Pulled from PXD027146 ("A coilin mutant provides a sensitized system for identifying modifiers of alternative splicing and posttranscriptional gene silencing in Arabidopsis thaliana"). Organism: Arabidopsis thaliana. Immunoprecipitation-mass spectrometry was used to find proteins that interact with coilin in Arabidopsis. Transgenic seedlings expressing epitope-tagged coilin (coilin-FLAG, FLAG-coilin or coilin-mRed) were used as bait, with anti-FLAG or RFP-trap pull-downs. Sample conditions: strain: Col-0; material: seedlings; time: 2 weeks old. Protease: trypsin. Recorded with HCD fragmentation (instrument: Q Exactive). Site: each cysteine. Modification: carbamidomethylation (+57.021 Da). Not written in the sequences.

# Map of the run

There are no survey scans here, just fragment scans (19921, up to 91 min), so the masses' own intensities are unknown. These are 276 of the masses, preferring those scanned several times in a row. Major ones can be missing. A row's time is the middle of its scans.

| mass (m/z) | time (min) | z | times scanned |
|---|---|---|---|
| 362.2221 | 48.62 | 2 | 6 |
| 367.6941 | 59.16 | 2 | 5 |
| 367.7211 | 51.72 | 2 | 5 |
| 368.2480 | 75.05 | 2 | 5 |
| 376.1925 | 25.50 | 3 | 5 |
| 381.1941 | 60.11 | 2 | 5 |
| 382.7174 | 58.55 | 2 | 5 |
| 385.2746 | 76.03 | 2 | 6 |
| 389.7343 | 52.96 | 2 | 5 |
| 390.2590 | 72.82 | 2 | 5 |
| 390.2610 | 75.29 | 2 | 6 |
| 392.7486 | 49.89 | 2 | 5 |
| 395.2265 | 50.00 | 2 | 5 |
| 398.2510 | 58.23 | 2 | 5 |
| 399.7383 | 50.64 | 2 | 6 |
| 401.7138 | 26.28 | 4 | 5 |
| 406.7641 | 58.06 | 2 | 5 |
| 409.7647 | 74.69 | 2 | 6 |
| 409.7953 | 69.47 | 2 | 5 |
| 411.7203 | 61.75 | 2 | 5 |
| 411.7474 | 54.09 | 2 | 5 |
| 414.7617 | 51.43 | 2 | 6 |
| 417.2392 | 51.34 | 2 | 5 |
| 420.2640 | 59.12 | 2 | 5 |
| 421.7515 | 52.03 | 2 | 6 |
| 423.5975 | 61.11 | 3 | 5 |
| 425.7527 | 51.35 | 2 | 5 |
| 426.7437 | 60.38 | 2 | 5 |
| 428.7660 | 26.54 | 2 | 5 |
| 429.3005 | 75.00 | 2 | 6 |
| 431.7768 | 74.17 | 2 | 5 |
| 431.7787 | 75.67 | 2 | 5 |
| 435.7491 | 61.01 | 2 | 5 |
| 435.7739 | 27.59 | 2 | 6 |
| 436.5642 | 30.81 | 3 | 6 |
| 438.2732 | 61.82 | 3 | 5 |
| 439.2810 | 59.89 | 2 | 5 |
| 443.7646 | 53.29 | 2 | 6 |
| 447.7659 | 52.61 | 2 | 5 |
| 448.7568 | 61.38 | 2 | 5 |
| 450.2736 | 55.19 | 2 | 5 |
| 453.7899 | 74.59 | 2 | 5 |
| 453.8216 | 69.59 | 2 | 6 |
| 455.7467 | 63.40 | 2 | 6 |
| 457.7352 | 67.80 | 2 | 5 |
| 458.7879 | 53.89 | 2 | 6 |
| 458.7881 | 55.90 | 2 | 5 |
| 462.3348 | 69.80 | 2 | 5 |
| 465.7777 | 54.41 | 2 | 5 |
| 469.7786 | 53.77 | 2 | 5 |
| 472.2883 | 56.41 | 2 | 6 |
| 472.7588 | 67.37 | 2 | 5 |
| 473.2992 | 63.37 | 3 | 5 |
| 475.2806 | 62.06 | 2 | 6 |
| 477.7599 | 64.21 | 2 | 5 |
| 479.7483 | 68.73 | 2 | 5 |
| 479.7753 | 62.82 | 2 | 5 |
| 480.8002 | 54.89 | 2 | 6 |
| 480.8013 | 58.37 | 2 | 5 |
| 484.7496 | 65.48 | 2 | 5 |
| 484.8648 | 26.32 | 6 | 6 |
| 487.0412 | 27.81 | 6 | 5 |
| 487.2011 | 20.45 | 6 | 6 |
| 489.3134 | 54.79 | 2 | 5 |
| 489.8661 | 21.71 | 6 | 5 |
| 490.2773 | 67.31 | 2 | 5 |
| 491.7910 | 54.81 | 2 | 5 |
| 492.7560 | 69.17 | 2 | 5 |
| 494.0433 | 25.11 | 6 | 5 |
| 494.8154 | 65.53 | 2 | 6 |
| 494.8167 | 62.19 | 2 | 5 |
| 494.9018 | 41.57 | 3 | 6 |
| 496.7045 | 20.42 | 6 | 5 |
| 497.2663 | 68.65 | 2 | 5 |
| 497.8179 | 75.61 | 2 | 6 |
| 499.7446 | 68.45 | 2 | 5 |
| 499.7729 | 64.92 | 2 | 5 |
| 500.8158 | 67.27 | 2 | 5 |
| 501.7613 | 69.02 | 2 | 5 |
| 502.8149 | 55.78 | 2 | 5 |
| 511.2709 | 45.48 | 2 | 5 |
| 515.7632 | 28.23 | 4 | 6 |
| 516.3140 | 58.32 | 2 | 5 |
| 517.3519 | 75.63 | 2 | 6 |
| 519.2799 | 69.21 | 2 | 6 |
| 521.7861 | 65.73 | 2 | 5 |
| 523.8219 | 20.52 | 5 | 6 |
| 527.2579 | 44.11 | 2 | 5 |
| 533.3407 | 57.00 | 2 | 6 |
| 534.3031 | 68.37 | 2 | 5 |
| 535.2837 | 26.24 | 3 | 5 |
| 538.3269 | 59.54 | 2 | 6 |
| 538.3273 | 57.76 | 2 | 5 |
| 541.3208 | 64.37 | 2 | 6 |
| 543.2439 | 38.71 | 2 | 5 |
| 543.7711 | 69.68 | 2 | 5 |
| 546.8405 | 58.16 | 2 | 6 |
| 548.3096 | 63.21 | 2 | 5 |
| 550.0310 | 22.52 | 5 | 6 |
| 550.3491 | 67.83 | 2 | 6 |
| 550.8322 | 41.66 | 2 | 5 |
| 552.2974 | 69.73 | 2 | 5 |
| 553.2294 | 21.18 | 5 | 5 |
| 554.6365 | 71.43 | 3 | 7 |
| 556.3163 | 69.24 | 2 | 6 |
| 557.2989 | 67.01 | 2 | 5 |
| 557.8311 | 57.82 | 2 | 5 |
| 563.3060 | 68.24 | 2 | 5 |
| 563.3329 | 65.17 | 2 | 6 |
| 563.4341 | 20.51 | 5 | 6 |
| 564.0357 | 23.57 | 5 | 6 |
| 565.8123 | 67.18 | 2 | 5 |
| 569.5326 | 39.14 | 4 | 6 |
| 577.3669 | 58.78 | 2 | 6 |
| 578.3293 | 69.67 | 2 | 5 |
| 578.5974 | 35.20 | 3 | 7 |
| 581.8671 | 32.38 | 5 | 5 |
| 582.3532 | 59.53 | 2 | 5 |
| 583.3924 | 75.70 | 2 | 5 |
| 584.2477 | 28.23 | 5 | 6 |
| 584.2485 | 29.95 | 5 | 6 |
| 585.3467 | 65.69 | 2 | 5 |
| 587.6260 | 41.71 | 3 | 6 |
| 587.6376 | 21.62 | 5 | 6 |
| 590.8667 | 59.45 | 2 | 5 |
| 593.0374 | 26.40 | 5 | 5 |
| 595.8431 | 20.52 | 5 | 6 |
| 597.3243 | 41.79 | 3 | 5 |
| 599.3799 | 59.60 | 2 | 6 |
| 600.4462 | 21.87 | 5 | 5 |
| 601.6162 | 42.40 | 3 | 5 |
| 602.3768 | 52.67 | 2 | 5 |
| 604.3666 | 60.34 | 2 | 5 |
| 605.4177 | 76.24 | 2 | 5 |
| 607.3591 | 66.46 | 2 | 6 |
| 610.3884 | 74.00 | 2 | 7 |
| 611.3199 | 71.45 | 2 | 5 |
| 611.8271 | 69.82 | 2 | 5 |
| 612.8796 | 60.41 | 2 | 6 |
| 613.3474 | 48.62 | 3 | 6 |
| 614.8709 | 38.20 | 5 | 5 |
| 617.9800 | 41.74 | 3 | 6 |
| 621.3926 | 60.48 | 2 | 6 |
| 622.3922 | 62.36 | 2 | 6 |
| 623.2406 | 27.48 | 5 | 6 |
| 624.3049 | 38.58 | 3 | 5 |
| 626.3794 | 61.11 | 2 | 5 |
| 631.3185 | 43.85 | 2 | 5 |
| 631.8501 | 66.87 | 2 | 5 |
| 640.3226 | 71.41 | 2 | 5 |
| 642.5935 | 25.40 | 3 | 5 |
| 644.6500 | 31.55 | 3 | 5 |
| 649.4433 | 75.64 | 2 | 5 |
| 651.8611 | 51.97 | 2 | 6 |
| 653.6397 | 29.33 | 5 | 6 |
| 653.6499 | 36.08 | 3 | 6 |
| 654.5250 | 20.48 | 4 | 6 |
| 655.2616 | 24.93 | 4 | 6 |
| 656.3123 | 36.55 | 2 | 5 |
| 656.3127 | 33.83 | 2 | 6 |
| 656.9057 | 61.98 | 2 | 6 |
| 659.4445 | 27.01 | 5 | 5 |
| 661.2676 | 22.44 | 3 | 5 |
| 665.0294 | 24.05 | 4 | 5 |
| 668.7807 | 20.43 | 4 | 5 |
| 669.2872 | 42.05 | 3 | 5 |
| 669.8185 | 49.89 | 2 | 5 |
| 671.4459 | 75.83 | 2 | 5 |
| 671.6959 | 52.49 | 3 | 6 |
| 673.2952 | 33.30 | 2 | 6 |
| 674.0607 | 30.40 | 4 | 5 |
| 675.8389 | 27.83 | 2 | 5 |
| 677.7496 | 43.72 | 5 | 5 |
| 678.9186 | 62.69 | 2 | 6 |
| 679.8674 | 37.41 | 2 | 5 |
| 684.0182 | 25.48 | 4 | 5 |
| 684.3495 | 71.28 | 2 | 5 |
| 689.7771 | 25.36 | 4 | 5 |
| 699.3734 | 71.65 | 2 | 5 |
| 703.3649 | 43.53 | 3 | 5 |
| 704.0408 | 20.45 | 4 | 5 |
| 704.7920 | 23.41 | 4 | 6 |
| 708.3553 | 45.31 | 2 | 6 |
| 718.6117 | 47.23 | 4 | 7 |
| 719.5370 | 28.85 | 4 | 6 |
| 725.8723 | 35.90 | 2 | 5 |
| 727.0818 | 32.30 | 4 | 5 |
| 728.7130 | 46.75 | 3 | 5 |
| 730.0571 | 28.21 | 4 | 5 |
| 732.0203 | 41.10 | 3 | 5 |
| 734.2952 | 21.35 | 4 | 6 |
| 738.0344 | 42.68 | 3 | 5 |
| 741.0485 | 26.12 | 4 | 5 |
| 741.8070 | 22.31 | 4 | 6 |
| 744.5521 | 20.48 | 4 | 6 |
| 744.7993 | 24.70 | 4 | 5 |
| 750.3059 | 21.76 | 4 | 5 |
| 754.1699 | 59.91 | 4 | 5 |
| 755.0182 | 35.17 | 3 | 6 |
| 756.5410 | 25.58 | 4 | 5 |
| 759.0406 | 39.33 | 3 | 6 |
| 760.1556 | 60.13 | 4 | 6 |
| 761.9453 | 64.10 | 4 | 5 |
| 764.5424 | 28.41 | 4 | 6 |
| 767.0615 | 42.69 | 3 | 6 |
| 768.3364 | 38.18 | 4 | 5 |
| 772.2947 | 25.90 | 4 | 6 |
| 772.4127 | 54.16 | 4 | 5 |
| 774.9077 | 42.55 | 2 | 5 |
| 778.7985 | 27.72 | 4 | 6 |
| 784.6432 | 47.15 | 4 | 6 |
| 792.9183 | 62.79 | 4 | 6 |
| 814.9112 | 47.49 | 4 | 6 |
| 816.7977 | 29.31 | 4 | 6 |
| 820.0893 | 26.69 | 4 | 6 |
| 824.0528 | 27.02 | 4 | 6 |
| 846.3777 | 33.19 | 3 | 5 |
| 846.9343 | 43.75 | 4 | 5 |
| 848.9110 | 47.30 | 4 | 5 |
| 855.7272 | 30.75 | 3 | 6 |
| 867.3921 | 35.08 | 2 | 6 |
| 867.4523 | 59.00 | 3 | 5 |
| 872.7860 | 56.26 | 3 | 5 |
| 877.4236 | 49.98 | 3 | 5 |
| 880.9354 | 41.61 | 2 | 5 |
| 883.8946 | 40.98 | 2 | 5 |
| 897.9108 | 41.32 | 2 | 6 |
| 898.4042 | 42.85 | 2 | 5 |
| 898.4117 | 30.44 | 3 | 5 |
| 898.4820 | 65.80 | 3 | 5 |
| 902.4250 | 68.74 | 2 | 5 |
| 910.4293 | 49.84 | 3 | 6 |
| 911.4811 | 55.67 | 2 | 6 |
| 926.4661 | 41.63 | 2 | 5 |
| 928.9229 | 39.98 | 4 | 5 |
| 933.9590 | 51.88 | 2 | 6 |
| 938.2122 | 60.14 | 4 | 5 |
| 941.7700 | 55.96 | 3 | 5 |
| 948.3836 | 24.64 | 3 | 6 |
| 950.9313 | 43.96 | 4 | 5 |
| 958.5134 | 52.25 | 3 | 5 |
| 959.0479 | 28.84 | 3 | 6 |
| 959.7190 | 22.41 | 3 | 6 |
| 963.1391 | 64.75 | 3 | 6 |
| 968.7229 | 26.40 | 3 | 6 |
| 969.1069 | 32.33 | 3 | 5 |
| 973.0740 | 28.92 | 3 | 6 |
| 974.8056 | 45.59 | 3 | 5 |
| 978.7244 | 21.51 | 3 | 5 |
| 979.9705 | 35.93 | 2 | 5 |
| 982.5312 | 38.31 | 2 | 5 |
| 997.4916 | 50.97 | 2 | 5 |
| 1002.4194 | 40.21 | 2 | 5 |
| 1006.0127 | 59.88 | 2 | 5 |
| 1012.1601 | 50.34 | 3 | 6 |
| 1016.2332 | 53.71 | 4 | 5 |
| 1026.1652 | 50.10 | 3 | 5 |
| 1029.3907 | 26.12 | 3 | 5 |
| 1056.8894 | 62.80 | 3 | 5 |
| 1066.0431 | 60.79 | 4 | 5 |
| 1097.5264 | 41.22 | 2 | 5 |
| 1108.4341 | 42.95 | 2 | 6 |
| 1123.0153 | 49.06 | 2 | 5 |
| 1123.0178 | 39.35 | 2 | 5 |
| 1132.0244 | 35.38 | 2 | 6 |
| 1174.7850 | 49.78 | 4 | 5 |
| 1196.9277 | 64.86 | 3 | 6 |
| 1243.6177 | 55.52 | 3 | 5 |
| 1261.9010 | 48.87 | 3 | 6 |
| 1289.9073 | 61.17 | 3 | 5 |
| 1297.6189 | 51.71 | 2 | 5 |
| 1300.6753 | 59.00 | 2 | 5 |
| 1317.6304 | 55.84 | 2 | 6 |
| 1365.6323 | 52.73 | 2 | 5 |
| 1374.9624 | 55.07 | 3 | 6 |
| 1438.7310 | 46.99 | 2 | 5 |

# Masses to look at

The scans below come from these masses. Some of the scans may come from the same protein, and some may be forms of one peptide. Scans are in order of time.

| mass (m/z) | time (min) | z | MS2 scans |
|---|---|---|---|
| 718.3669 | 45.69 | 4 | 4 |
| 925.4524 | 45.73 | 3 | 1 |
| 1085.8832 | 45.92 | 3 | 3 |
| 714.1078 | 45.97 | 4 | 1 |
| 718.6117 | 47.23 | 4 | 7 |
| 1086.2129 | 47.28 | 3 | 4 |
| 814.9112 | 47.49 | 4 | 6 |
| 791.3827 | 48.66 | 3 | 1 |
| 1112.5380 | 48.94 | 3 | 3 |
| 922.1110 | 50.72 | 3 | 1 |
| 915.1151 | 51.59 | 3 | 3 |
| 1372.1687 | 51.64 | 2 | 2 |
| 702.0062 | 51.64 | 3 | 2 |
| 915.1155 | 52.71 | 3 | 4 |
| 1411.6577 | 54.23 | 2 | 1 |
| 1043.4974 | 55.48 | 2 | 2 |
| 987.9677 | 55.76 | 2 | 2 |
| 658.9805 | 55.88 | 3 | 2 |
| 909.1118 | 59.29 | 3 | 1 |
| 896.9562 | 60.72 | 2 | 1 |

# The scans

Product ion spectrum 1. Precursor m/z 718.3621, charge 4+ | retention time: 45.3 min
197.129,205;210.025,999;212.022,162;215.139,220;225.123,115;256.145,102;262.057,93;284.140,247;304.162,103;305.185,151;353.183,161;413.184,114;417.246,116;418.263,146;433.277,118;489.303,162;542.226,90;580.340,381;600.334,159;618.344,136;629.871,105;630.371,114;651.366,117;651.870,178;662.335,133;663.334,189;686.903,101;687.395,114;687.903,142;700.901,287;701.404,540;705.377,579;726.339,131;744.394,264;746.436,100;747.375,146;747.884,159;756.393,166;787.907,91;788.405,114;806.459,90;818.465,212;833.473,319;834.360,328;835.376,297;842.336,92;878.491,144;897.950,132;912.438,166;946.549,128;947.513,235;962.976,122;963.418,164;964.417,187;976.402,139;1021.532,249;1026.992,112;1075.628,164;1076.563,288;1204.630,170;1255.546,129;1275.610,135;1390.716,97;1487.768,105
Interpreted peaks:
y4: 433.28
y7 +EAL: 746.44
y8 +S: 833.47
y8(2+): 417.25
y9 +L: 946.55
y11 +EE: 1204.63
y12 +W: 1390.72
y13 +P: 1487.77
y13(2+): 744.39
y14(2+) +S: 787.91
b2-18: 225.12
b3-18: 353.18
a2: 215.14
y14(2+) iso1: 788.41
ID: ELQTPAKENGEVSPWEELSEALSAKK
Certainty: probable

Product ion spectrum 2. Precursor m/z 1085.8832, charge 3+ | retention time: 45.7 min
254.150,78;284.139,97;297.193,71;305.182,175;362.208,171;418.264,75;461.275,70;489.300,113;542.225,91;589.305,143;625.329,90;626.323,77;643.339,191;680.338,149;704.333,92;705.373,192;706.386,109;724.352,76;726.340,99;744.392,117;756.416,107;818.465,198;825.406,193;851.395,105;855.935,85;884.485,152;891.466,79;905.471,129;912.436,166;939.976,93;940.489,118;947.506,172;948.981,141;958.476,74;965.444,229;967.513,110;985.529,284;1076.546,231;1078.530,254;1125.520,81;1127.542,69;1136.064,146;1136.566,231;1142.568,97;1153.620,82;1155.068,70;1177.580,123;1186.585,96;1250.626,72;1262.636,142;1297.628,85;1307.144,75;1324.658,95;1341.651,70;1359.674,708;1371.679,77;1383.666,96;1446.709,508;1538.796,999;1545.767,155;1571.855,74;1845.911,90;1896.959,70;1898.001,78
Interpreted peaks:
y3 +SAK: 305.18
y4 +L: 418.26
y5 +A: 489.30
y7 +SE: 705.37
y8 +L: 818.47
y9 +E: 947.51
y10 +E: 1076.55
y11 +W: 1262.64
y12 +P: 1359.67
y12(2+): 680.34
y13 +S: 1446.71
y14 +V: 1545.77
y17 +NGE: 1845.91
y21(2+): 1136.06
y22(2+) +T: 1186.59
y23(2+) +Q: 1250.63
y24(2+) +L: 1307.14
y25(2+) +E: 1371.68
b6: 643.34
b7 +L: 756.42
b8 +Q: 884.49
b9 +T: 985.53
b11 +PA: 1153.62
b16(2+): 855.94
b17(2+) +V: 905.47
b18 +S: 1896.96
b18(2+): 948.98
b21(2+) +PWE: 1155.07
y12-18: 1341.65
y20-18(2+): 1078.53
y21-17(2+): 1127.54
y22-18(2+): 1177.58
b3-18: 254.15
b6-18: 625.33
b6-17: 626.32
b9-18: 967.51
b18-18(2+): 939.98
b18-17(2+): 940.49
internal PW: 284.14
internal PAK: 297.19
internal PWEE: 542.23
y21(2+) iso1: 1136.57
ID: LSANKELQTPAKENGEVSPWEELSEALSAK
Certainty: confident

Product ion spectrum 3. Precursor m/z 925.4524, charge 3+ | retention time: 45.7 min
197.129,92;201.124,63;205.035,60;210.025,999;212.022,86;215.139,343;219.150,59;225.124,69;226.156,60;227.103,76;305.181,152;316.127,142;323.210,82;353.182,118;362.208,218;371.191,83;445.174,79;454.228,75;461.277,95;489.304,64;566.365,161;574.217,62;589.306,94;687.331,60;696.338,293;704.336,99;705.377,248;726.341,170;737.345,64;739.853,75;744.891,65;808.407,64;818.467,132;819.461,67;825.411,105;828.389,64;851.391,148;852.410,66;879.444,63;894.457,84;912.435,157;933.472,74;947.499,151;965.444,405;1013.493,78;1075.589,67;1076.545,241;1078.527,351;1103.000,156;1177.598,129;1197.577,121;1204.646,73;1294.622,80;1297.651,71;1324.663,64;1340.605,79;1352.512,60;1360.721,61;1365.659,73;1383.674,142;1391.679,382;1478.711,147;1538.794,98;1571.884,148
Interpreted peaks:
y3 +SAK: 305.18
y5 +AL: 489.30
y7 +SE: 705.38
y8 +L: 818.47
y9 +E: 947.50
y10 +E: 1076.55
y11 +W(+31.99): 1294.62
y12 +P: 1391.68
y12(2+): 696.34
y13 +S: 1478.71
y13(2+): 739.85
b3 +ELQ: 371.19
b11: 1197.58
b13 +VS: 1383.67
y2-17: 201.12
y12-18(2+): 687.33
b2-18: 225.12
b3-18: 353.18
b4-18: 454.23
b8-18: 879.44
b13-18: 1365.66
a2: 215.14
internal PW(+31.99)E: 445.17
internal PW(+31.99)EE: 574.22
ID: ELQTPAKENGEVSPW(+31.99)EELSEALSAK
Certainty: possible

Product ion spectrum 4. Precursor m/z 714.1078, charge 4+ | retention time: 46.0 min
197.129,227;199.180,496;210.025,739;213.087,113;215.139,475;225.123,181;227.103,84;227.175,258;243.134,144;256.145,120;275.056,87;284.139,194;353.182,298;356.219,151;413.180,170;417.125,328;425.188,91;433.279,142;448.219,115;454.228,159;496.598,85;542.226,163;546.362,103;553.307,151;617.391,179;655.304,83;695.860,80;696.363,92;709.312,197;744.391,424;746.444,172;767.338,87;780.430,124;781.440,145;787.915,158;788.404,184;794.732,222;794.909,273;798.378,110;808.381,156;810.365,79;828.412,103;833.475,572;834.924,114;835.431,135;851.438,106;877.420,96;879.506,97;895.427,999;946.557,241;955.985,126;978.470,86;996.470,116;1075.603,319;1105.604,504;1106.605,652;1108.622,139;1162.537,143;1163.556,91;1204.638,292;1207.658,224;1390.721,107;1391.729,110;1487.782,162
Against scan 1, the neutral mass is about 17.02 Da lighter. Recurring here: that scan's y7, y8, y9, y11, y12, y13, y13(2+) and y14(2+).
Interpreted peaks:
y4: 433.28
y5 +L: 546.36
y6 +A: 617.39
y7 +E: 746.44
y8 +S: 833.48
y9 +L: 946.56
y10 +E: 1075.60
y11 +E: 1204.64
y12 +W: 1390.72
y12(2+): 695.86
y13 +P: 1487.78
y13(2+): 744.39
y13(3+): 496.60
y14(2+) +S: 787.92
y22(3+): 794.73
y23(3+) +T: 828.41
b2 +EL: 243.13
b2-18: 225.12
b3-18: 353.18
b4-18: 454.23
b11-18: 1162.54
a2: 215.14
internal PWE: 413.18
internal PWEE: 542.23
internal PWEEL: 655.30
y12(2+) iso1: 696.36
y12 iso1: 1391.73
ID: ELQTPAKEN(-17.03)GEVSPWEELSEALSAKK
Certainty: likely

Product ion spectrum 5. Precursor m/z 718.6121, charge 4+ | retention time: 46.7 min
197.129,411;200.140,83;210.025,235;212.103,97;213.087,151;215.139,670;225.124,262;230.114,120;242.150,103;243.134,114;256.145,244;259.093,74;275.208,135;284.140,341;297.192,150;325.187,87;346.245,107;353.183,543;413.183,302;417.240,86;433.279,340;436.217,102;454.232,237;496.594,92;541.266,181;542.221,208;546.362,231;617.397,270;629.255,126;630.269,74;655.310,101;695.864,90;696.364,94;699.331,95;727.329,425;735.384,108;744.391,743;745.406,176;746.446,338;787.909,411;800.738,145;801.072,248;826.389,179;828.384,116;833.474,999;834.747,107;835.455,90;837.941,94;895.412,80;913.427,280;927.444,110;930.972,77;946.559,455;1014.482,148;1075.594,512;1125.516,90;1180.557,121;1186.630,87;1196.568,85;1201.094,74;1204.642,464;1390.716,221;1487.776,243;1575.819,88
Compared with scan 1, the neutral mass is about 1.00 Da heavier. The peaks in common include that scan's y8, y8(2+), y9, y11, y12, y13, y13(2+) and y14(2+).
Interpreted peaks:
y2 +KK: 275.21
y3 +A: 346.25
y4 +S: 433.28
y5 +L: 546.36
y6 +A: 617.40
y7 +E: 746.45
y8 +S: 833.47
y8(2+): 417.24
y9 +L: 946.56
y10 +E: 1075.59
y11 +E: 1204.64
y12 +W: 1390.72
y12(2+): 695.86
y13 +P: 1487.78
y13(2+): 744.39
y13(3+): 496.59
y14(2+) +S: 787.91
y22(3+): 800.74
b2 +EL: 243.13
y11-18: 1186.63
y13-18(2+): 735.38
b2-18: 225.12
b3-18: 353.18
b4-18: 454.23
b11-18: 1180.56
a2: 215.14
internal AK: 200.14
internal QT-18: 212.10
internal QT: 230.11
internal LQ: 242.15
internal PW-28: 256.15
internal EE: 259.09
internal PW: 284.14
internal PAK: 297.19
internal PWE: 413.18
internal PAKEN(+0.98): 541.27
internal PWEE: 542.22
internal PWEEL: 655.31
y12(2+) iso1: 696.36
y22(3+) iso1: 801.07
ID: ELQTPAKEN(+0.98)GEVSPWEELSEALSAKK
Certainty: likely

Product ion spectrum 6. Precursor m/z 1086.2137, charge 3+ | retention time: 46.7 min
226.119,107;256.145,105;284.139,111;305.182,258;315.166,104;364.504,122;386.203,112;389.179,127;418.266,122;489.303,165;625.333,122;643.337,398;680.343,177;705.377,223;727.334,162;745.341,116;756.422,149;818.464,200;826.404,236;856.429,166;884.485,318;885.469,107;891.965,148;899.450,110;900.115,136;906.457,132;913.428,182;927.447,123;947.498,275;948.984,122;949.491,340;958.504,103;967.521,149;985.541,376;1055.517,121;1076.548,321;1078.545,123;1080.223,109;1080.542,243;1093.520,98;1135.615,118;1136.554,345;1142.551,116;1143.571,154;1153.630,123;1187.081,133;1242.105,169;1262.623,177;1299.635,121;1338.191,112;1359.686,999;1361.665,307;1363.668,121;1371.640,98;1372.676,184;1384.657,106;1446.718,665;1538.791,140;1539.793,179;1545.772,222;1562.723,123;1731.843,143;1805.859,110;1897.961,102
Against scan 2, this peptide measures about 0.99 Da heavier. The peaks in common include that scan's y8, y9, y10, y11, y12, y12(2+), y13 and y14. Shifted by that mass, divided by the ion's charge: scan 2's b16(2+) to 856.43, b18 to 1897.96, b18(2+) to 949.49, y21(2+) to 1136.55, y22(2+) to 1187.08.
Interpreted peaks:
y3 +SAK: 305.18
y4 +L: 418.27
y5 +A: 489.30
y7 +SE: 705.38
y8 +L: 818.46
y9 +E: 947.50
y10 +E: 1076.55
y11 +W: 1262.62
y12 +P: 1359.69
y12(2+): 680.34
y13 +S: 1446.72
y14 +V: 1545.77
y16 +GE: 1731.84
y21(2+): 1136.55
y22(2+) +T: 1187.08
b4: 386.20
b6 +KE: 643.34
b7 +L: 756.42
b8 +Q: 884.49
b9 +T: 985.54
b11 +PA: 1153.63
b16(2+): 856.43
b18 +VS: 1897.96
b18(2+): 949.49
b25(2+): 1384.66
y23-18(2+): 1242.11
y25-17(2+): 1363.67
b6-18: 625.33
b9-18: 967.52
b11-18: 1135.62
precursor-18(3+): 1080.22
precursor-17(3+): 1080.54
internal PW-28: 256.15
internal PW: 284.14
ID: LSANKELQTPAKEN(+0.98)GEVSPWEELSEALSAK
Certainty: probable

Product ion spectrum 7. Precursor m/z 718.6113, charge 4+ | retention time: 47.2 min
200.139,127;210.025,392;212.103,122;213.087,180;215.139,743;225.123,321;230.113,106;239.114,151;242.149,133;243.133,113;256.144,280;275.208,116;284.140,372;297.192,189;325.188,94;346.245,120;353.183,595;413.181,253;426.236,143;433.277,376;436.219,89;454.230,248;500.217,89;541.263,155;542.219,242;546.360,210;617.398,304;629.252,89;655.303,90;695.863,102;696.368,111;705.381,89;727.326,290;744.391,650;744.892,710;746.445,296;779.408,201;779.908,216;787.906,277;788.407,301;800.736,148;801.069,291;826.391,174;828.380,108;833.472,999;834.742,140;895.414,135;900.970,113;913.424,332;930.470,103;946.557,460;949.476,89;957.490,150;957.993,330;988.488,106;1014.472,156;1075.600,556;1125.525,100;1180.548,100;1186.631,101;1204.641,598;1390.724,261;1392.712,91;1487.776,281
Relative to scan 1, this peptide measures about 1.00 Da heavier. The peaks in common include scan 1's y7, y8, y9, y11, y12, y13, y13(2+) and y14(2+).
Interpreted peaks:
y2 +KK: 275.21
y3 +A: 346.25
y4 +S: 433.28
y5 +L: 546.36
y6 +A: 617.40
y7 +E: 746.45
y8 +S: 833.47
y9 +L: 946.56
y10 +E: 1075.60
y11 +E: 1204.64
y12 +W: 1390.72
y12(2+): 695.86
y13 +P: 1487.78
y13(2+): 744.39
y14(2+) +S: 787.91
y17(2+) +GEV: 930.47
y22(3+): 800.74
b2 +EL: 243.13
y11-18: 1186.63
b2-18: 225.12
b3-18: 353.18
b4-18: 454.23
b11-18: 1180.55
a2: 215.14
internal AK: 200.14
internal QT-18: 212.10
internal QT: 230.11
internal LQ: 242.15
internal PW-28: 256.14
internal PW: 284.14
internal PAK: 297.19
internal PWE: 413.18
internal PAKE: 426.24
internal SPWE: 500.22
internal PAKEN(+0.98): 541.26
y12(2+) iso1: 696.37
y13(2+) iso1: 744.89
y14(2+) iso1: 788.41
y22(3+) iso1: 801.07
ID: ELQTPAKEN(+0.98)GEVSPWEELSEALSAKK
Certainty: probable

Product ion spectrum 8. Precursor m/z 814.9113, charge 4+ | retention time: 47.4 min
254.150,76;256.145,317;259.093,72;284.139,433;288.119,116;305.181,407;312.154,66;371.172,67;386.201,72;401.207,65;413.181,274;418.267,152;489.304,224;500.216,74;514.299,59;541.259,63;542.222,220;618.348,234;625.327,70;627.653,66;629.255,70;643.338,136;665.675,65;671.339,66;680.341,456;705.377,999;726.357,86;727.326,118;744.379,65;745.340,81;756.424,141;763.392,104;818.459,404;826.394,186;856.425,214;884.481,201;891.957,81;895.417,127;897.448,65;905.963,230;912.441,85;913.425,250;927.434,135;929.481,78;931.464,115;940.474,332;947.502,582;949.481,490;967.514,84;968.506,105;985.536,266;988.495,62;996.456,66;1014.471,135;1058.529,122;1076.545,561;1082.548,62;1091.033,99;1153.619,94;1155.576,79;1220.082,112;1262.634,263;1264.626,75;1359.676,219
The same neutral mass as scan 6, at another charge. Recurring here: that scan's y5, y7, y8, y9, y10, y11, y12 and y12(2+).
Interpreted peaks:
y3 +SAK: 305.18
y4 +L: 418.27
y5 +A: 489.30
y6 +E: 618.35
y7 +S: 705.38
y8 +L: 818.46
y9 +E: 947.50
y10 +E: 1076.55
y11 +W: 1262.63
y12 +P: 1359.68
y12(2+): 680.34
b4: 386.20
b5 +K: 514.30
b6 +E: 643.34
b7 +L: 756.42
b8 +Q: 884.48
b9 +T: 985.54
b11 +PA: 1153.62
b14(2+) +KEN(+0.98): 763.39
b16(2+) +GE: 856.43
b17(2+) +V: 905.96
b18(2+) +S: 949.48
b19(3+) +P: 665.68
b20(2+) +W: 1091.03
b21(2+) +E: 1155.58
b22(2+) +E: 1220.08
y9-18: 929.48
y10-18: 1058.53
y12-18(2+): 671.34
b3-18: 254.15
b6-18: 625.33
b9-18: 967.51
b9-17: 968.51
b17-17(2+): 897.45
b18-18(2+): 940.47
b20-17(2+): 1082.55
internal PW-28: 256.15
internal EE: 259.09
internal PW: 284.14
internal SEA: 288.12
internal SPW: 371.17
internal PWE: 413.18
internal SPWE: 500.22
internal PAKEN(+0.98): 541.26
internal PWEE: 542.22
ID: LSANKELQTPAKEN(+0.98)GEVSPWEELSEALSAK
Certainty: probable

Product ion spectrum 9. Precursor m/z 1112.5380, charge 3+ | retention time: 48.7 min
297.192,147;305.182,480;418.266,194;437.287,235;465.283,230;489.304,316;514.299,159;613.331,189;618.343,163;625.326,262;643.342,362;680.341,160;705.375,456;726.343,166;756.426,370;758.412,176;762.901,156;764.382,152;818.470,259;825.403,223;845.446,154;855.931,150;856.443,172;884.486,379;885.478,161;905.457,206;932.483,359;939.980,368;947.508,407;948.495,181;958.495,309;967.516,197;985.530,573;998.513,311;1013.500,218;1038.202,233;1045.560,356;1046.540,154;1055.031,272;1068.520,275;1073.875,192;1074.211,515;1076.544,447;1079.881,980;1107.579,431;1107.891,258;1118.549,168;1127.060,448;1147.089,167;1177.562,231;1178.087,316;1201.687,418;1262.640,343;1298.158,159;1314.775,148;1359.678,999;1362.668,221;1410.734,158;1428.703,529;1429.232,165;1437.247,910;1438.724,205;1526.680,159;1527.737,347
Against scan 2, the neutral mass is about 79.96 Da heavier. Recurring here: scan 2's y5, y7, y8, y9, y10, y11, y12 and y12(2+). Shifted by that mass: scan 2's y13 to 1526.68.
Interpreted peaks:
y3 +SAK: 305.18
y4 +L: 418.27
y5 +A: 489.30
y6 +E: 618.34
y7 +S: 705.38
y8 +L: 818.47
y9 +E: 947.51
y10 +E: 1076.54
y11 +W: 1262.64
y12 +P: 1359.68
y12(2+): 680.34
y13 +S(+79.97): 1526.68
b5: 514.30
b6 +E: 643.34
b7 +L: 756.43
b8 +Q: 884.49
b9 +T: 985.53
b13: 1410.73
b14(2+) +N: 762.90
b16(2+) +GE: 855.93
b17(2+) +V: 905.46
y13-98: 1428.70
y14-98(2+): 764.38
y21-98(2+): 1127.06
y22-98(2+): 1177.56
y24-98(2+): 1298.16
y25-98(2+): 1362.67
b6-18: 625.33
b9-18: 967.52
b18-98(2+): 939.98
precursor-98(3+): 1079.88
internal PAK: 297.19
ID: LSANKELQTPAKENGEVS(+79.97)PWEELSEALSAK
Certainty: confident

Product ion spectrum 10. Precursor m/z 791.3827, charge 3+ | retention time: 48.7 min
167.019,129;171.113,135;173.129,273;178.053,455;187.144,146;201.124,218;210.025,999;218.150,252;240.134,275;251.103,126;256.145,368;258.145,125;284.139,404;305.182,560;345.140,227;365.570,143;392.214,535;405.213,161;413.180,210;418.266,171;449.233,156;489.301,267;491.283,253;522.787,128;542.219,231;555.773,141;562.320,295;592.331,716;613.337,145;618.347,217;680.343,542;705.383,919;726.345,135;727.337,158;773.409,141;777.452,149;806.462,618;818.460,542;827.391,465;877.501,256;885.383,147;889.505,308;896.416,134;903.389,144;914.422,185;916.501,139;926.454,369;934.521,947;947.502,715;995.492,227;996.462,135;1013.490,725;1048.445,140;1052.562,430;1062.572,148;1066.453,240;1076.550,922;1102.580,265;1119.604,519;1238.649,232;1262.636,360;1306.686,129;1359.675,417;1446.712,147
Against scan 2, the neutral mass is about 883.50 Da lighter. Shared peaks include that scan's y7, y8, y9, y10, y11, y12, y12(2+) and y13.
Interpreted peaks:
y2 +AK: 218.15
y3 +S: 305.18
y4 +L: 418.27
y5 +A: 489.30
y6 +E: 618.35
y7 +S: 705.38
y8 +L: 818.46
y9 +E: 947.50
y10 +E: 1076.55
y11 +W: 1262.64
y12 +P: 1359.68
y12(2+): 680.34
y13 +S: 1446.71
b8: 827.39
b9 +V: 926.45
b10 +S: 1013.49
b11(2+) +P: 555.77
y2-17: 201.12
b10-18: 995.49
b10-17: 996.46
a2: 171.11
internal KE-18: 240.13
internal PW-28: 256.15
internal KE: 258.15
internal PW: 284.14
internal PWE: 413.18
ID: TPAKENGEVSPWEELSEALSAK
Certainty: probable

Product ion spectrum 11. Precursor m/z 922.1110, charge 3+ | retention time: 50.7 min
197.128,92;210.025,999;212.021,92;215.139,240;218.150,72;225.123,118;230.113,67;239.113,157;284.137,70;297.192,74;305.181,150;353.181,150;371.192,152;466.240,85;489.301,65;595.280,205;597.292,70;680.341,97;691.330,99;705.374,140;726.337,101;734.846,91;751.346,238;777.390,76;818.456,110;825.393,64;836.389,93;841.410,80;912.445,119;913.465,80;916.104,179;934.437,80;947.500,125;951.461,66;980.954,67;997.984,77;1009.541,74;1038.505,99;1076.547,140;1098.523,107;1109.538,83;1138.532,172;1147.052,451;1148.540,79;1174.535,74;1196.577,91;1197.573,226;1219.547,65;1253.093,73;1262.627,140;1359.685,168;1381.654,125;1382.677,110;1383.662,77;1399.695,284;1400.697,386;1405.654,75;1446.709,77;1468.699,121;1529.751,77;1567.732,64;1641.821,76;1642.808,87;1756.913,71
Interpreted peaks: nothing assigned
ID: no reliable match

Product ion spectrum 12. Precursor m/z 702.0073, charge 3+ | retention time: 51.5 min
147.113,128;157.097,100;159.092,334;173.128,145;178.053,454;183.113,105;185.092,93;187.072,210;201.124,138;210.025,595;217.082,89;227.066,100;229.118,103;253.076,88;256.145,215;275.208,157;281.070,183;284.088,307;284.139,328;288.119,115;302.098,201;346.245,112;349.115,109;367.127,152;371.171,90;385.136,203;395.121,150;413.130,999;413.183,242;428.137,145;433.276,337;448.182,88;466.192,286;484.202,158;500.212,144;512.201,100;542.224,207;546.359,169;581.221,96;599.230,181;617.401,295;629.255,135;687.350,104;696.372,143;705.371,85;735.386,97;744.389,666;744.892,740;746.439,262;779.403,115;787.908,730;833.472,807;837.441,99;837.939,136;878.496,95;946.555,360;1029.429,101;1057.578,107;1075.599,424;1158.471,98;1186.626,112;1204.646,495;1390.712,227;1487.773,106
Relative to scan 7, the neutral mass is about 767.42 Da lighter. Shared peaks include that scan's y8, y9, y10, y11, y12, y13, y13(2+) and y14(2+).
Interpreted peaks:
y1 +K: 147.11
y2 +K: 275.21
y3 +A: 346.25
y4 +S: 433.28
y5 +L: 546.36
y6 +A: 617.40
y7 +E: 746.44
y8 +S: 833.47
y9 +L: 946.56
y10 +E: 1075.60
y11 +E: 1204.65
y12 +W: 1390.71
y13 +P: 1487.77
y13(2+): 744.39
y14(2+) +S: 787.91
y15(2+) +V: 837.44
b3 +EN(+0.98)G: 302.10
y10-18: 1057.58
y11-18: 1186.63
y12-17(2+): 687.35
y13-18(2+): 735.39
b2-18: 227.07
b3-18: 284.09
b4-18: 413.13
b5-18: 512.20
b6-18: 599.23
a2: 217.08
internal SP-28: 157.10
internal LS-28: 173.13
internal LS-18: 183.11
internal SP: 185.09
internal GE: 187.07
internal LS: 201.12
internal EV: 229.12
internal PW-28: 256.15
internal PW: 284.14
internal SEA: 288.12
internal SPW: 371.17
internal PWE: 413.18
internal SPWE: 500.21
internal PWEE: 542.22
W immonium: 159.09
y13(2+) iso1: 744.89
y15(2+) iso1: 837.94
ID: EN(+0.98)GEVSPWEELSEALSAKK
Certainty: probable

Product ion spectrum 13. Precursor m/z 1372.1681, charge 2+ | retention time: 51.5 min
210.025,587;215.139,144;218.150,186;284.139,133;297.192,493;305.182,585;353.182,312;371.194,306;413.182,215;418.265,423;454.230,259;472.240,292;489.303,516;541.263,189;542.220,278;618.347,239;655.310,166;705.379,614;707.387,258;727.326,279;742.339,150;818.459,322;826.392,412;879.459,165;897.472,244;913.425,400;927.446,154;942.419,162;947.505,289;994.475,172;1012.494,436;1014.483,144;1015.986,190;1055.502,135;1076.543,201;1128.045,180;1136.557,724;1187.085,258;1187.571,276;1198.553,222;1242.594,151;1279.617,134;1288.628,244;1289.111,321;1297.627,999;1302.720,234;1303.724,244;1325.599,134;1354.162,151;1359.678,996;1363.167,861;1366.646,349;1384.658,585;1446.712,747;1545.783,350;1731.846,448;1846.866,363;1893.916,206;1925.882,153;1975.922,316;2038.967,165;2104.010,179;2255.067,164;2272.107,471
Compared with scan 7, this peptide measures about 128.09 Da lighter. Moved by the same mass: scan 7's y3 to 218.15 (y2 here), y4 to 305.18 (y3 here), y5 to 418.27 (y4 here), y6 to 489.30 (y5 here), y7 to 618.35 (y6 here).
Interpreted peaks:
y2 +AK: 218.15
y3 +S: 305.18
y4 +L: 418.27
y5 +A: 489.30
y6 +E: 618.35
y7 +S: 705.38
y8 +L: 818.46
y9 +E: 947.51
y10 +E: 1076.54
y12 +PW: 1359.68
y13 +S: 1446.71
y14 +V: 1545.78
y16 +GE: 1731.85
y17 +N(+0.98): 1846.87
y18 +E: 1975.92
y19 +K: 2104.01
y21 +PA: 2272.11
y21(2+): 1136.56
y22(2+) +T: 1187.09
b3 +ELQ: 371.19
b4 +T: 472.24
b8: 897.47
b9 +N(+0.98): 1012.49
b11 +GE: 1198.55
b12 +V: 1297.63
b13 +S: 1384.66
b17: 1925.88
b18 +L: 2038.97
y21-17(2+): 1128.05
y23-17(2+): 1242.59
b3-18: 353.18
b4-18: 454.23
b8-18: 879.46
b9-18: 994.48
b12-18: 1279.62
b13-18: 1366.65
a2: 215.14
precursor-18(2+): 1363.17
internal PW: 284.14
internal PAK: 297.19
internal PWE: 413.18
internal PAKEN(+0.98): 541.26
internal PWEEL: 655.31
internal PWEELS: 742.34
ID: ELQTPAKEN(+0.98)GEVSPWEELSEALSAK
Certainty: confident

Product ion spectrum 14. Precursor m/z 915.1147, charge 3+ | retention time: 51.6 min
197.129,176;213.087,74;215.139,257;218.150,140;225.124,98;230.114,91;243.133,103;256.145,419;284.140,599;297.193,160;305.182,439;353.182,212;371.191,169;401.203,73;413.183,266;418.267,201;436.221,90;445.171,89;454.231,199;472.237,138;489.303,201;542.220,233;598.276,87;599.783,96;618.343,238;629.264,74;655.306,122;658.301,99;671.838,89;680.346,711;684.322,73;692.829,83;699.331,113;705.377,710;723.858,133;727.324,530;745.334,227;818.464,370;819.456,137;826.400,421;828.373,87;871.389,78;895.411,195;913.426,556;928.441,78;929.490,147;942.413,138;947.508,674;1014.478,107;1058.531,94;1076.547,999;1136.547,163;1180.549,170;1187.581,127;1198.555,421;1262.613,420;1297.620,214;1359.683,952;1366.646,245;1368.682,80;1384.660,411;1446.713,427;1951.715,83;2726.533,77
The same neutral mass as scan 13, at another charge and at about the same time. The peaks in common include scan 13's y6, y7, y8, y9, y10, y12, y13 and y21(2+).
Interpreted peaks:
y2 +AK: 218.15
y3 +S: 305.18
y4 +L: 418.27
y5 +A: 489.30
y6 +E: 618.34
y7 +S: 705.38
y8 +L: 818.46
y9 +E: 947.51
y10 +E: 1076.55
y11 +W: 1262.61
y12 +P: 1359.68
y12(2+): 680.35
y13 +S: 1446.71
y13(2+): 723.86
y21(2+): 1136.55
b2 +EL: 243.13
b3 +Q: 371.19
b4 +T: 472.24
b11: 1198.56
b11(2+): 599.78
b12 +V: 1297.62
b13 +S: 1384.66
b13(2+): 692.83
y9-18: 929.49
y10-18: 1058.53
y12-17(2+): 671.84
b2-18: 225.12
b3-18: 353.18
b4-18: 454.23
b11-18: 1180.55
b13-18: 1366.65
b13-17(2+): 684.32
a2: 215.14
internal QT: 230.11
internal PW-28: 256.15
internal PW: 284.14
internal PAK: 297.19
internal LSEA: 401.20
internal PWE: 413.18
internal WEE: 445.17
internal PWEEL: 655.31
ID: ELQTPAKEN(+0.98)GEVSPWEELSEALSAK
Certainty: probable

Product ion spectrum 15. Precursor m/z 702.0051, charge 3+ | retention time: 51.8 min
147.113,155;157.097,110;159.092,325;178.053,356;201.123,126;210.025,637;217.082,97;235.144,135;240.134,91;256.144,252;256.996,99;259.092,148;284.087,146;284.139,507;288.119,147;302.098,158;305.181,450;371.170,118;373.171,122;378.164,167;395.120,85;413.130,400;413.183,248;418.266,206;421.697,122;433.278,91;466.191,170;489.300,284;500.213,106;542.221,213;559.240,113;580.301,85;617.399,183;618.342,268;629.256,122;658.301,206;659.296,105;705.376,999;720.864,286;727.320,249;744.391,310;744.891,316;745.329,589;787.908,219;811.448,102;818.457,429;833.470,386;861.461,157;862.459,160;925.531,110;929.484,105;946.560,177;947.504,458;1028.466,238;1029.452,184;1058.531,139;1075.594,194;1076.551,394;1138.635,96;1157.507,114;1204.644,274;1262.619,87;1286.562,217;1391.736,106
Same precursor as scan 12 and at about the same time. The peaks in common include that scan's y4, y6, y8, y9, y10, y11, y13(2+) and y14(2+).
Interpreted peaks:
y1 +K: 147.11
y4 +SAK: 433.28
y6 +AL: 617.40
y8 +SE: 833.47
y9 +L: 946.56
y10 +E: 1075.59
y11 +E: 1204.64
y13(2+) +PW: 744.39
y14(2+) +S: 787.91
b3 +EN(+0.98)G: 302.10
b3-18: 284.09
b4-18: 413.13
a2: 217.08
internal SEA: 288.12
internal SPW: 371.17
internal GEVS: 373.17
internal PWE: 413.18
internal SPWE: 500.21
internal PWEE: 542.22
W immonium: 159.09
y13(2+) iso1: 744.89
ID: EN(+0.98)GEVSPWEELSEALSAKK
Certainty: probable

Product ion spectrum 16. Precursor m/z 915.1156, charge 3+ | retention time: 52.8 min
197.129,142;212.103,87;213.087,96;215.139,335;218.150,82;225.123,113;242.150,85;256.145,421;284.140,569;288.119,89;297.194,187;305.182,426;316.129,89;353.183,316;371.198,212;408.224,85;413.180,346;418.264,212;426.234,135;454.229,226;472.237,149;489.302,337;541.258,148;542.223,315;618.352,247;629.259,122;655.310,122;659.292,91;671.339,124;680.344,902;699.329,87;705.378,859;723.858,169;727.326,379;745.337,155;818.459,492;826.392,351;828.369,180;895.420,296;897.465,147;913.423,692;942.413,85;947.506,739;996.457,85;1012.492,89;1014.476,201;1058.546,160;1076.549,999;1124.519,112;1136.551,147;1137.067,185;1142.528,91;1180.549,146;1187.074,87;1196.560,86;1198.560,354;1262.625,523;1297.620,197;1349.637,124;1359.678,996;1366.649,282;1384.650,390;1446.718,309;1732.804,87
Same precursor as scan 14. The peaks in common include scan 14's y9, y10, y11, y12, y12(2+), y13, y13(2+) and y21(2+).
Interpreted peaks:
y2 +AK: 218.15
y3 +S: 305.18
y4 +L: 418.26
y5 +A: 489.30
y6 +E: 618.35
y7 +S: 705.38
y8 +L: 818.46
y9 +E: 947.51
y10 +E: 1076.55
y11 +W: 1262.63
y12 +P: 1359.68
y12(2+): 680.34
y13 +S: 1446.72
y13(2+): 723.86
y21(2+): 1136.55
y22(2+) +T: 1187.07
b4: 472.24
b8: 897.47
b9 +N(+0.98): 1012.49
b11 +GE: 1198.56
b12 +V: 1297.62
b13 +S: 1384.65
y10-18: 1058.55
y12-18(2+): 671.34
b2-18: 225.12
b3-18: 353.18
b4-18: 454.23
b11-18: 1180.55
b13-18: 1366.65
a2: 215.14
internal LQ: 242.15
internal PW-28: 256.15
internal PW: 284.14
internal SEA: 288.12
internal PAK: 297.19
internal WE: 316.13
internal PWE: 413.18
internal PAKE: 426.23
internal PAKEN(+0.98): 541.26
internal PWEE: 542.22
internal PWEEL: 655.31
ID: ELQTPAKEN(+0.98)GEVSPWEELSEALSAK
Certainty: confident

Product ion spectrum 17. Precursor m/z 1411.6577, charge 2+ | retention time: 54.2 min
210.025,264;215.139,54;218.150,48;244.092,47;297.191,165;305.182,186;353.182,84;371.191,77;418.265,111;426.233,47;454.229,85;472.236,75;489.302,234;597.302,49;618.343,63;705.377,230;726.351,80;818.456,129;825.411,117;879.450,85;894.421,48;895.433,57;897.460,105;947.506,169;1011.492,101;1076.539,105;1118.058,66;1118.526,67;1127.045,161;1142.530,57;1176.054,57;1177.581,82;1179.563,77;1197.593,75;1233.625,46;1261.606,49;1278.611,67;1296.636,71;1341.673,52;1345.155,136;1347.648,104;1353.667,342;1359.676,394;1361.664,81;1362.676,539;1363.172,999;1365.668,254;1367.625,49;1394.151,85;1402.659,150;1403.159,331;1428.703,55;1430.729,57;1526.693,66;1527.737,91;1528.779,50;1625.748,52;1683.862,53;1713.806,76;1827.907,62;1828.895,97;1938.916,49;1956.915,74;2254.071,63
Against scan 9, the neutral mass is about 513.29 Da lighter. Shared peaks include scan 9's y5, y6, y7, y8, y9, y10, y12 and y13. Shifted by that mass: that scan's b8 to 371.19 (b3 here), b9 to 472.24 (b4 here), b13 to 897.46 (b8 here).
Interpreted peaks:
y2 +AK: 218.15
y3 +S: 305.18
y4 +L: 418.27
y5 +A: 489.30
y6 +E: 618.34
y7 +S: 705.38
y8 +L: 818.46
y9 +E: 947.51
y10 +E: 1076.54
y12 +PW: 1359.68
y13 +S(+79.97): 1526.69
y14 +V: 1625.75
y21(2+): 1176.05
b3 +ELQ: 371.19
b4 +T: 472.24
b8: 897.46
b9 +N: 1011.49
b11 +GE: 1197.59
b12 +V: 1296.64
y12-18: 1341.67
y13-98: 1428.70
y16-98: 1713.81
y17-98: 1827.91
y18-98: 1956.92
y21-98(2+): 1127.05
y22-98(2+): 1177.58
b3-18: 353.18
b4-18: 454.23
b8-18: 879.45
b11-18: 1179.56
b12-18: 1278.61
b13-98: 1365.67
b20-98(2+): 1118.53
a2: 215.14
precursor-98(2+): 1362.68
precursor-18(2+): 1402.66
precursor-17(2+): 1403.16
internal EN: 244.09
internal PAK: 297.19
internal PAKE: 426.23
internal PAKENG: 597.30
precursor-98(2+) iso1: 1363.17
y17-98 iso1: 1828.90
ID: ELQTPAKENGEVS(+79.97)PWEELSEALSAK
Certainty: confident

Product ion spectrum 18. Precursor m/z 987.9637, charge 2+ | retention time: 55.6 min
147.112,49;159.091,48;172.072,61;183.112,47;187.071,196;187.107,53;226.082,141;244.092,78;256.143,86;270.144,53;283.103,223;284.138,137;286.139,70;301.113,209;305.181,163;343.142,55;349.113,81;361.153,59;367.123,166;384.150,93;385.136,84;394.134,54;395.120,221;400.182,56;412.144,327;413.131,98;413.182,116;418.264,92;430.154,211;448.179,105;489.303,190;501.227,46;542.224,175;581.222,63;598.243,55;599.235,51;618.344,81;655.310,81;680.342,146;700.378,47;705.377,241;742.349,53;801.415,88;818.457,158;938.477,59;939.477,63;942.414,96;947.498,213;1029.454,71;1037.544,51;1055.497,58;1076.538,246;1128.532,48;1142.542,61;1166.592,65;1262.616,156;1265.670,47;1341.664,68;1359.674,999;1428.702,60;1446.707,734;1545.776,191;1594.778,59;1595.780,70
Compared with scan 10, this peptide measures about 397.21 Da lighter. Shared peaks include that scan's y7, y8, y9, y10, y11, y12, y12(2+) and y13.
Interpreted peaks:
y1 +K: 147.11
y3 +SA: 305.18
y4 +L: 418.26
y5 +A: 489.30
y6 +E: 618.34
y7 +S: 705.38
y8 +L: 818.46
y9 +E: 947.50
y10 +E: 1076.54
y11 +W: 1262.62
y12 +P: 1359.67
y12(2+): 680.34
y13 +S: 1446.71
y14 +V: 1545.78
b2 +EN: 244.09
b3 +G: 301.11
b4 +E: 430.15
y12-18: 1341.66
y13-18: 1428.70
b2-18: 226.08
b3-18: 283.10
b4-18: 412.14
b4-17: 413.13
b6-18: 598.24
b6-17: 599.24
internal NG: 172.07
internal GE: 187.07
internal VS: 187.11
internal PW-28: 256.14
internal PW: 284.14
internal GEV: 286.14
internal NGEV: 400.18
internal PWE: 413.18
internal PWEE: 542.22
internal PWEEL: 655.31
W immonium: 159.09
ID: ENGEVSPWEELSEALSAK
Certainty: confident
Probable co-eluting peptide: VTCVVVDISKDDPEVQFSWFVDDVEVHTAQTQPR/4 at m/z 987.23, with b3 361.15, y7 801.42, y8 938.48, y9 1037.54, y10 1166.59, y14 1594.78

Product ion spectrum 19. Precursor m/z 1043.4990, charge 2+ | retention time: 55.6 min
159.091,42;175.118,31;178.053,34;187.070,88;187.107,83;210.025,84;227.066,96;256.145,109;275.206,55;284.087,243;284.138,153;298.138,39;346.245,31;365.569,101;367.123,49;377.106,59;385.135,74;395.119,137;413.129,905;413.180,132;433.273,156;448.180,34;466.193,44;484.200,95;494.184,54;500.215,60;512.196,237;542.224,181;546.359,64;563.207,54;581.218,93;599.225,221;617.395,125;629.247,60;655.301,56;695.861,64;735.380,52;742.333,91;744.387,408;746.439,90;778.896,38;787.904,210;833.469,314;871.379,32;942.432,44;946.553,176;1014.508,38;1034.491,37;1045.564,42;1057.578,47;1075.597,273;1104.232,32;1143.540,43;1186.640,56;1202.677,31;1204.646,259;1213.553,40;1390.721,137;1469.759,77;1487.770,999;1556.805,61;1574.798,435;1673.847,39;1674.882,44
Relative to scan 15, the neutral mass is about 18.01 Da lighter. The peaks in common include scan 15's y4, y6, y8, y9, y10, y11, y13(2+) and y14(2+). Moved by the same mass: scan 15's b3 to 284.09.
Interpreted peaks:
y2 +KK: 275.21
y3 +A: 346.25
y4 +S: 433.27
y5 +L: 546.36
y6 +A: 617.40
y7 +E: 746.44
y8 +S: 833.47
y9 +L: 946.55
y10 +E: 1075.60
y11 +E: 1204.65
y12 +W: 1390.72
y12(2+): 695.86
y13 +P: 1487.77
y13(2+): 744.39
y14 +S: 1574.80
y14(2+): 787.90
b2 +EN(-17.03): 227.07
b3 +G: 284.09
b4 +E: 413.13
b5 +V: 512.20
b6 +S: 599.23
y10-18: 1057.58
y13-18: 1469.76
y13-18(2+): 735.38
y14-18(2+): 778.90
b4-18: 395.12
b5-18: 494.18
b6-18: 581.22
a4: 385.14
a5: 484.20
precursor-18(2+): 1034.49
internal GE: 187.07
internal VS: 187.11
internal PW-28: 256.15
internal PW: 284.14
internal PWE: 413.18
internal SPWE: 500.22
internal PWEE: 542.22
internal PWEEL: 655.30
internal PWEELS: 742.33
W immonium: 159.09
ID: EN(-17.03)GEVSPWEELSEALSAKK
Certainty: likely

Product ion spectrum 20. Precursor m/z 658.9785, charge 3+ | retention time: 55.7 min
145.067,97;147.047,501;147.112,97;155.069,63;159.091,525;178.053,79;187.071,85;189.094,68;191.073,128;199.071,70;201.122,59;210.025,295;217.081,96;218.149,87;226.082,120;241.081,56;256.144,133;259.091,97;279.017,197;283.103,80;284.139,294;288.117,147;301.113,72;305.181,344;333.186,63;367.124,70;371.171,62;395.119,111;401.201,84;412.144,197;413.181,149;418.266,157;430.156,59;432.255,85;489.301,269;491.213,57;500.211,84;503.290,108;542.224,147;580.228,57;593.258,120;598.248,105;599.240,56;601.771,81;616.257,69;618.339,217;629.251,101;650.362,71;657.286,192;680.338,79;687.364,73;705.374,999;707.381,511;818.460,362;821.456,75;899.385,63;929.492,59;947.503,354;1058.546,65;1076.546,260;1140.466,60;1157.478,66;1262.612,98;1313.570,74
Same neutral mass as scan 18, at another charge and at about the same time. Shared peaks include that scan's y5, y6, y7, y8, y9, y10, y11 and y12(2+).
Interpreted peaks:
y1 +K: 147.11
y2 +A: 218.15
y3 +S: 305.18
y4 +L: 418.27
y5 +A: 489.30
y6 +E: 618.34
y7 +S: 705.37
y8 +L: 818.46
y9 +E: 947.50
y10 +E: 1076.55
y11 +W: 1262.61
y12(2+) +P: 680.34
b3 +ENG: 301.11
b4 +E: 430.16
b6 +VS: 616.26
b8 +PW: 899.39
b10 +EE: 1157.48
y2-17: 201.12
y7-18: 687.36
y9-18: 929.49
y10-18: 1058.55
b2-18: 226.08
b3-18: 283.10
b4-18: 412.14
b6-18: 598.25
internal GE: 187.07
internal SE-18: 199.07
internal SE: 217.08
internal EE-18: 241.08
internal PW-28: 256.14
internal EE: 259.09
internal PW: 284.14
internal SEA: 288.12
internal SPW: 371.17
internal LSEA: 401.20
internal PWE: 413.18
internal SPWE: 500.21
internal PWEE: 542.22
W immonium: 159.09
ID: ENGEVSPWEELSEALSAK
Certainty: confident

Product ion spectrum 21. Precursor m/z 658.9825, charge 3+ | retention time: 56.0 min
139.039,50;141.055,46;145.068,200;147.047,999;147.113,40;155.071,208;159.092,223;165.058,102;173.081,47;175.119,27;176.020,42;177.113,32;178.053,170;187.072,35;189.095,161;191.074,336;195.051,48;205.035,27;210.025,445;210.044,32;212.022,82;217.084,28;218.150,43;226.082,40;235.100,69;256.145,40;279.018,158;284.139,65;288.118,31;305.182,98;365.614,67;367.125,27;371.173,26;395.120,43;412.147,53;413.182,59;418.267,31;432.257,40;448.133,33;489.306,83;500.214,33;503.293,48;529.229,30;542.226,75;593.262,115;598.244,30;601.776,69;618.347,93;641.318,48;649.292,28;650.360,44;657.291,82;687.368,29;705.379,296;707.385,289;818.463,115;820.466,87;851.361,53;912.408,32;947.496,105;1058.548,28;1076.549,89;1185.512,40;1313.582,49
Same precursor as scan 20 and at about the same time. The peaks in common include that scan's y2, y3, y4, y5, y6, y7, y8 and y10.
Interpreted peaks:
y1 +K: 147.11
y2 +A: 218.15
y3 +S: 305.18
y4 +L: 418.27
y5 +A: 489.31
y6 +E: 618.35
y7 +S: 705.38
y8 +L: 818.46
y10 +EE: 1076.55
b5: 529.23
y7-18: 687.37
b2-18: 226.08
b4-18: 412.15
b6-18: 598.24
internal SEA: 288.12
internal SPW: 371.17
internal PWE: 413.18
internal SPWE: 500.21
internal PWEE: 542.23
W immonium: 159.09
ID: ENGEVSPWEELSEALSAK
Certainty: confident

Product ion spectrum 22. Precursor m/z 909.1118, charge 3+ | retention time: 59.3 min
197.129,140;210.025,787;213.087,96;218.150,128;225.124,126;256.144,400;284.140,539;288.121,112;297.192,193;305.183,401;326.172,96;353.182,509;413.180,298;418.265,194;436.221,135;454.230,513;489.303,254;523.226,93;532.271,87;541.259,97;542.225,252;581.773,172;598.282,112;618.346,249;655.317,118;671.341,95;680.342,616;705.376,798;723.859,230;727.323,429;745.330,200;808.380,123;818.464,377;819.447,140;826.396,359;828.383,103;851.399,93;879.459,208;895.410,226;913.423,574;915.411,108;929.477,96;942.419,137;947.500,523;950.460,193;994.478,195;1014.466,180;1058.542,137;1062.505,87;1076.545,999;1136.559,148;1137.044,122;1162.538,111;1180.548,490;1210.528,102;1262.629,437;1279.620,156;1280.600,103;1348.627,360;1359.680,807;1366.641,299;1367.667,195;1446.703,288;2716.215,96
Against scan 13, this peptide measures about 18.01 Da lighter. Shared peaks include scan 13's y5, y6, y7, y8, y9, y10, y12 and y13. Moved by the same mass: scan 13's b9 to 994.48, b11 to 1180.55, b12 to 1279.62, b13 to 1366.64.
Interpreted peaks:
y2 +AK: 218.15
y3 +S: 305.18
y4 +L: 418.27
y5 +A: 489.30
y6 +E: 618.35
y7 +S: 705.38
y8 +L: 818.46
y9 +E: 947.50
y10 +E: 1076.55
y11 +W: 1262.63
y12 +P: 1359.68
y12(2+): 680.34
y13 +S: 1446.70
y13(2+): 723.86
b9: 994.48
b11 +GE: 1180.55
b12 +V: 1279.62
b13 +S: 1366.64
y10-18: 1058.54
y12-18(2+): 671.34
b2-18: 225.12
b3-18: 353.18
b4-18: 454.23
b8-18: 879.46
b11-18: 1162.54
b11-18(2+): 581.77
b13-18: 1348.63
internal PW-28: 256.14
internal PW: 284.14
internal SEA: 288.12
internal PAK: 297.19
internal PWE: 413.18
internal PWEE: 542.23
ID: ELQTPAKEN(-17.03)GEVSPWEELSEALSAK
Certainty: likely

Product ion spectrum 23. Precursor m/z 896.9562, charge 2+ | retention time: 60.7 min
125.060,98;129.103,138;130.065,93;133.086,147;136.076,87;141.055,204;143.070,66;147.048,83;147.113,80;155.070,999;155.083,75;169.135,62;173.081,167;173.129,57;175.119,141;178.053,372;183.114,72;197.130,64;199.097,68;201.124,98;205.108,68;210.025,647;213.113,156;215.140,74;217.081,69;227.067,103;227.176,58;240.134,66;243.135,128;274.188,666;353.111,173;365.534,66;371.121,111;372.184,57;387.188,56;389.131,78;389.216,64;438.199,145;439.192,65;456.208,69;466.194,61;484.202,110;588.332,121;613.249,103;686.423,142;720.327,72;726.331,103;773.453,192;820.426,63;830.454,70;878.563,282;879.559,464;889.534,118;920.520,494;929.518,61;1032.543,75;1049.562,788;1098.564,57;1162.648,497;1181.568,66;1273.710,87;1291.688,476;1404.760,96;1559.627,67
Interpreted peaks:
y1 +R: 175.12
y2 +V: 274.19
y3 +D: 389.22
y6 +ALL: 686.42
y7 +S: 773.45
y8 +F: 920.52
y9 +E: 1049.56
y10 +I: 1162.65
y11 +E: 1291.69
b4: 389.13
y3-17: 372.18
y9-17: 1032.54
b2-18: 227.07
b4-18: 371.12
b5-18: 484.20
b6-18: 613.25
b7-18: 726.33
a2: 217.08
internal SL-28: 173.13
internal SL-18: 183.11
internal SL: 201.12
internal LE-28: 215.14
internal LL: 227.18
internal LE: 243.14
internal GSLE: 387.19
ID: EDGSLEIEFSALLDVR
Certainty: probable

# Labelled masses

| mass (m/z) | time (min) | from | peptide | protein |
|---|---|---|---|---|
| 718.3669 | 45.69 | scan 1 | ELQTPAKENGEVSPWEELSEALSAKK | COIL |
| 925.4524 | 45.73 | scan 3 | ELQTPAKENGEVSPW(+31.99)EELSEALSAK (only a guess) | COIL, if the peptide is right |
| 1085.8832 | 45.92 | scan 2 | LSANKELQTPAKENGEVSPWEELSEALSAK | COIL |
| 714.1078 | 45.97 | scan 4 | ELQTPAKEN(-17.03)GEVSPWEELSEALSAKK (uncertain) | COIL, if the peptide is right |
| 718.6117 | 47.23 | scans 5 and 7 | ELQTPAKEN(+0.98)GEVSPWEELSEALSAKK | COIL |
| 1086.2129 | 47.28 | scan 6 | LSANKELQTPAKEN(+0.98)GEVSPWEELSEALSAK | COIL |
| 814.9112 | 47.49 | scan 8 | LSANKELQTPAKEN(+0.98)GEVSPWEELSEALSAK | COIL |
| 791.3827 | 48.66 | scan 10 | TPAKENGEVSPWEELSEALSAK | COIL |
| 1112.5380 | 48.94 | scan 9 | LSANKELQTPAKENGEVS(+79.97)PWEELSEALSAK | COIL |
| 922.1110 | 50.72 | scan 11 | no label | - |
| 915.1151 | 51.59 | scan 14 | ELQTPAKEN(+0.98)GEVSPWEELSEALSAK | COIL |
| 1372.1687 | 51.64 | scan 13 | ELQTPAKEN(+0.98)GEVSPWEELSEALSAK | COIL |
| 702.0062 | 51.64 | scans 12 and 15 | EN(+0.98)GEVSPWEELSEALSAKK | COIL |
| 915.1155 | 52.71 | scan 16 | ELQTPAKEN(+0.98)GEVSPWEELSEALSAK | COIL |
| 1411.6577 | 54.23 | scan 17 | ELQTPAKENGEVS(+79.97)PWEELSEALSAK | COIL |
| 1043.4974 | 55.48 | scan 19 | EN(-17.03)GEVSPWEELSEALSAKK (uncertain) | COIL, if the peptide is right |
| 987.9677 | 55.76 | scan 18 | ENGEVSPWEELSEALSAK | COIL |
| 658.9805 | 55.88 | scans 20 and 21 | ENGEVSPWEELSEALSAK | COIL |
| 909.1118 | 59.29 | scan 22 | ELQTPAKEN(-17.03)GEVSPWEELSEALSAK (uncertain) | COIL, if the peptide is right |
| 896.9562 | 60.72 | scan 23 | EDGSLEIEFSALLDVR | COIL |

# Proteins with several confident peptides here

- Scans 1, 2, 6, 7, 8, 9, 10, 12, 13, 14, 15, 16, 17, 18, 20, 21 and 23: 7 peptides of Coilin (COIL, Q8RWK8). These scans cover residues 490-505 and 534-564 of its 608 residues. Scans 3, 4, 5, 19 and 22 may belong here too.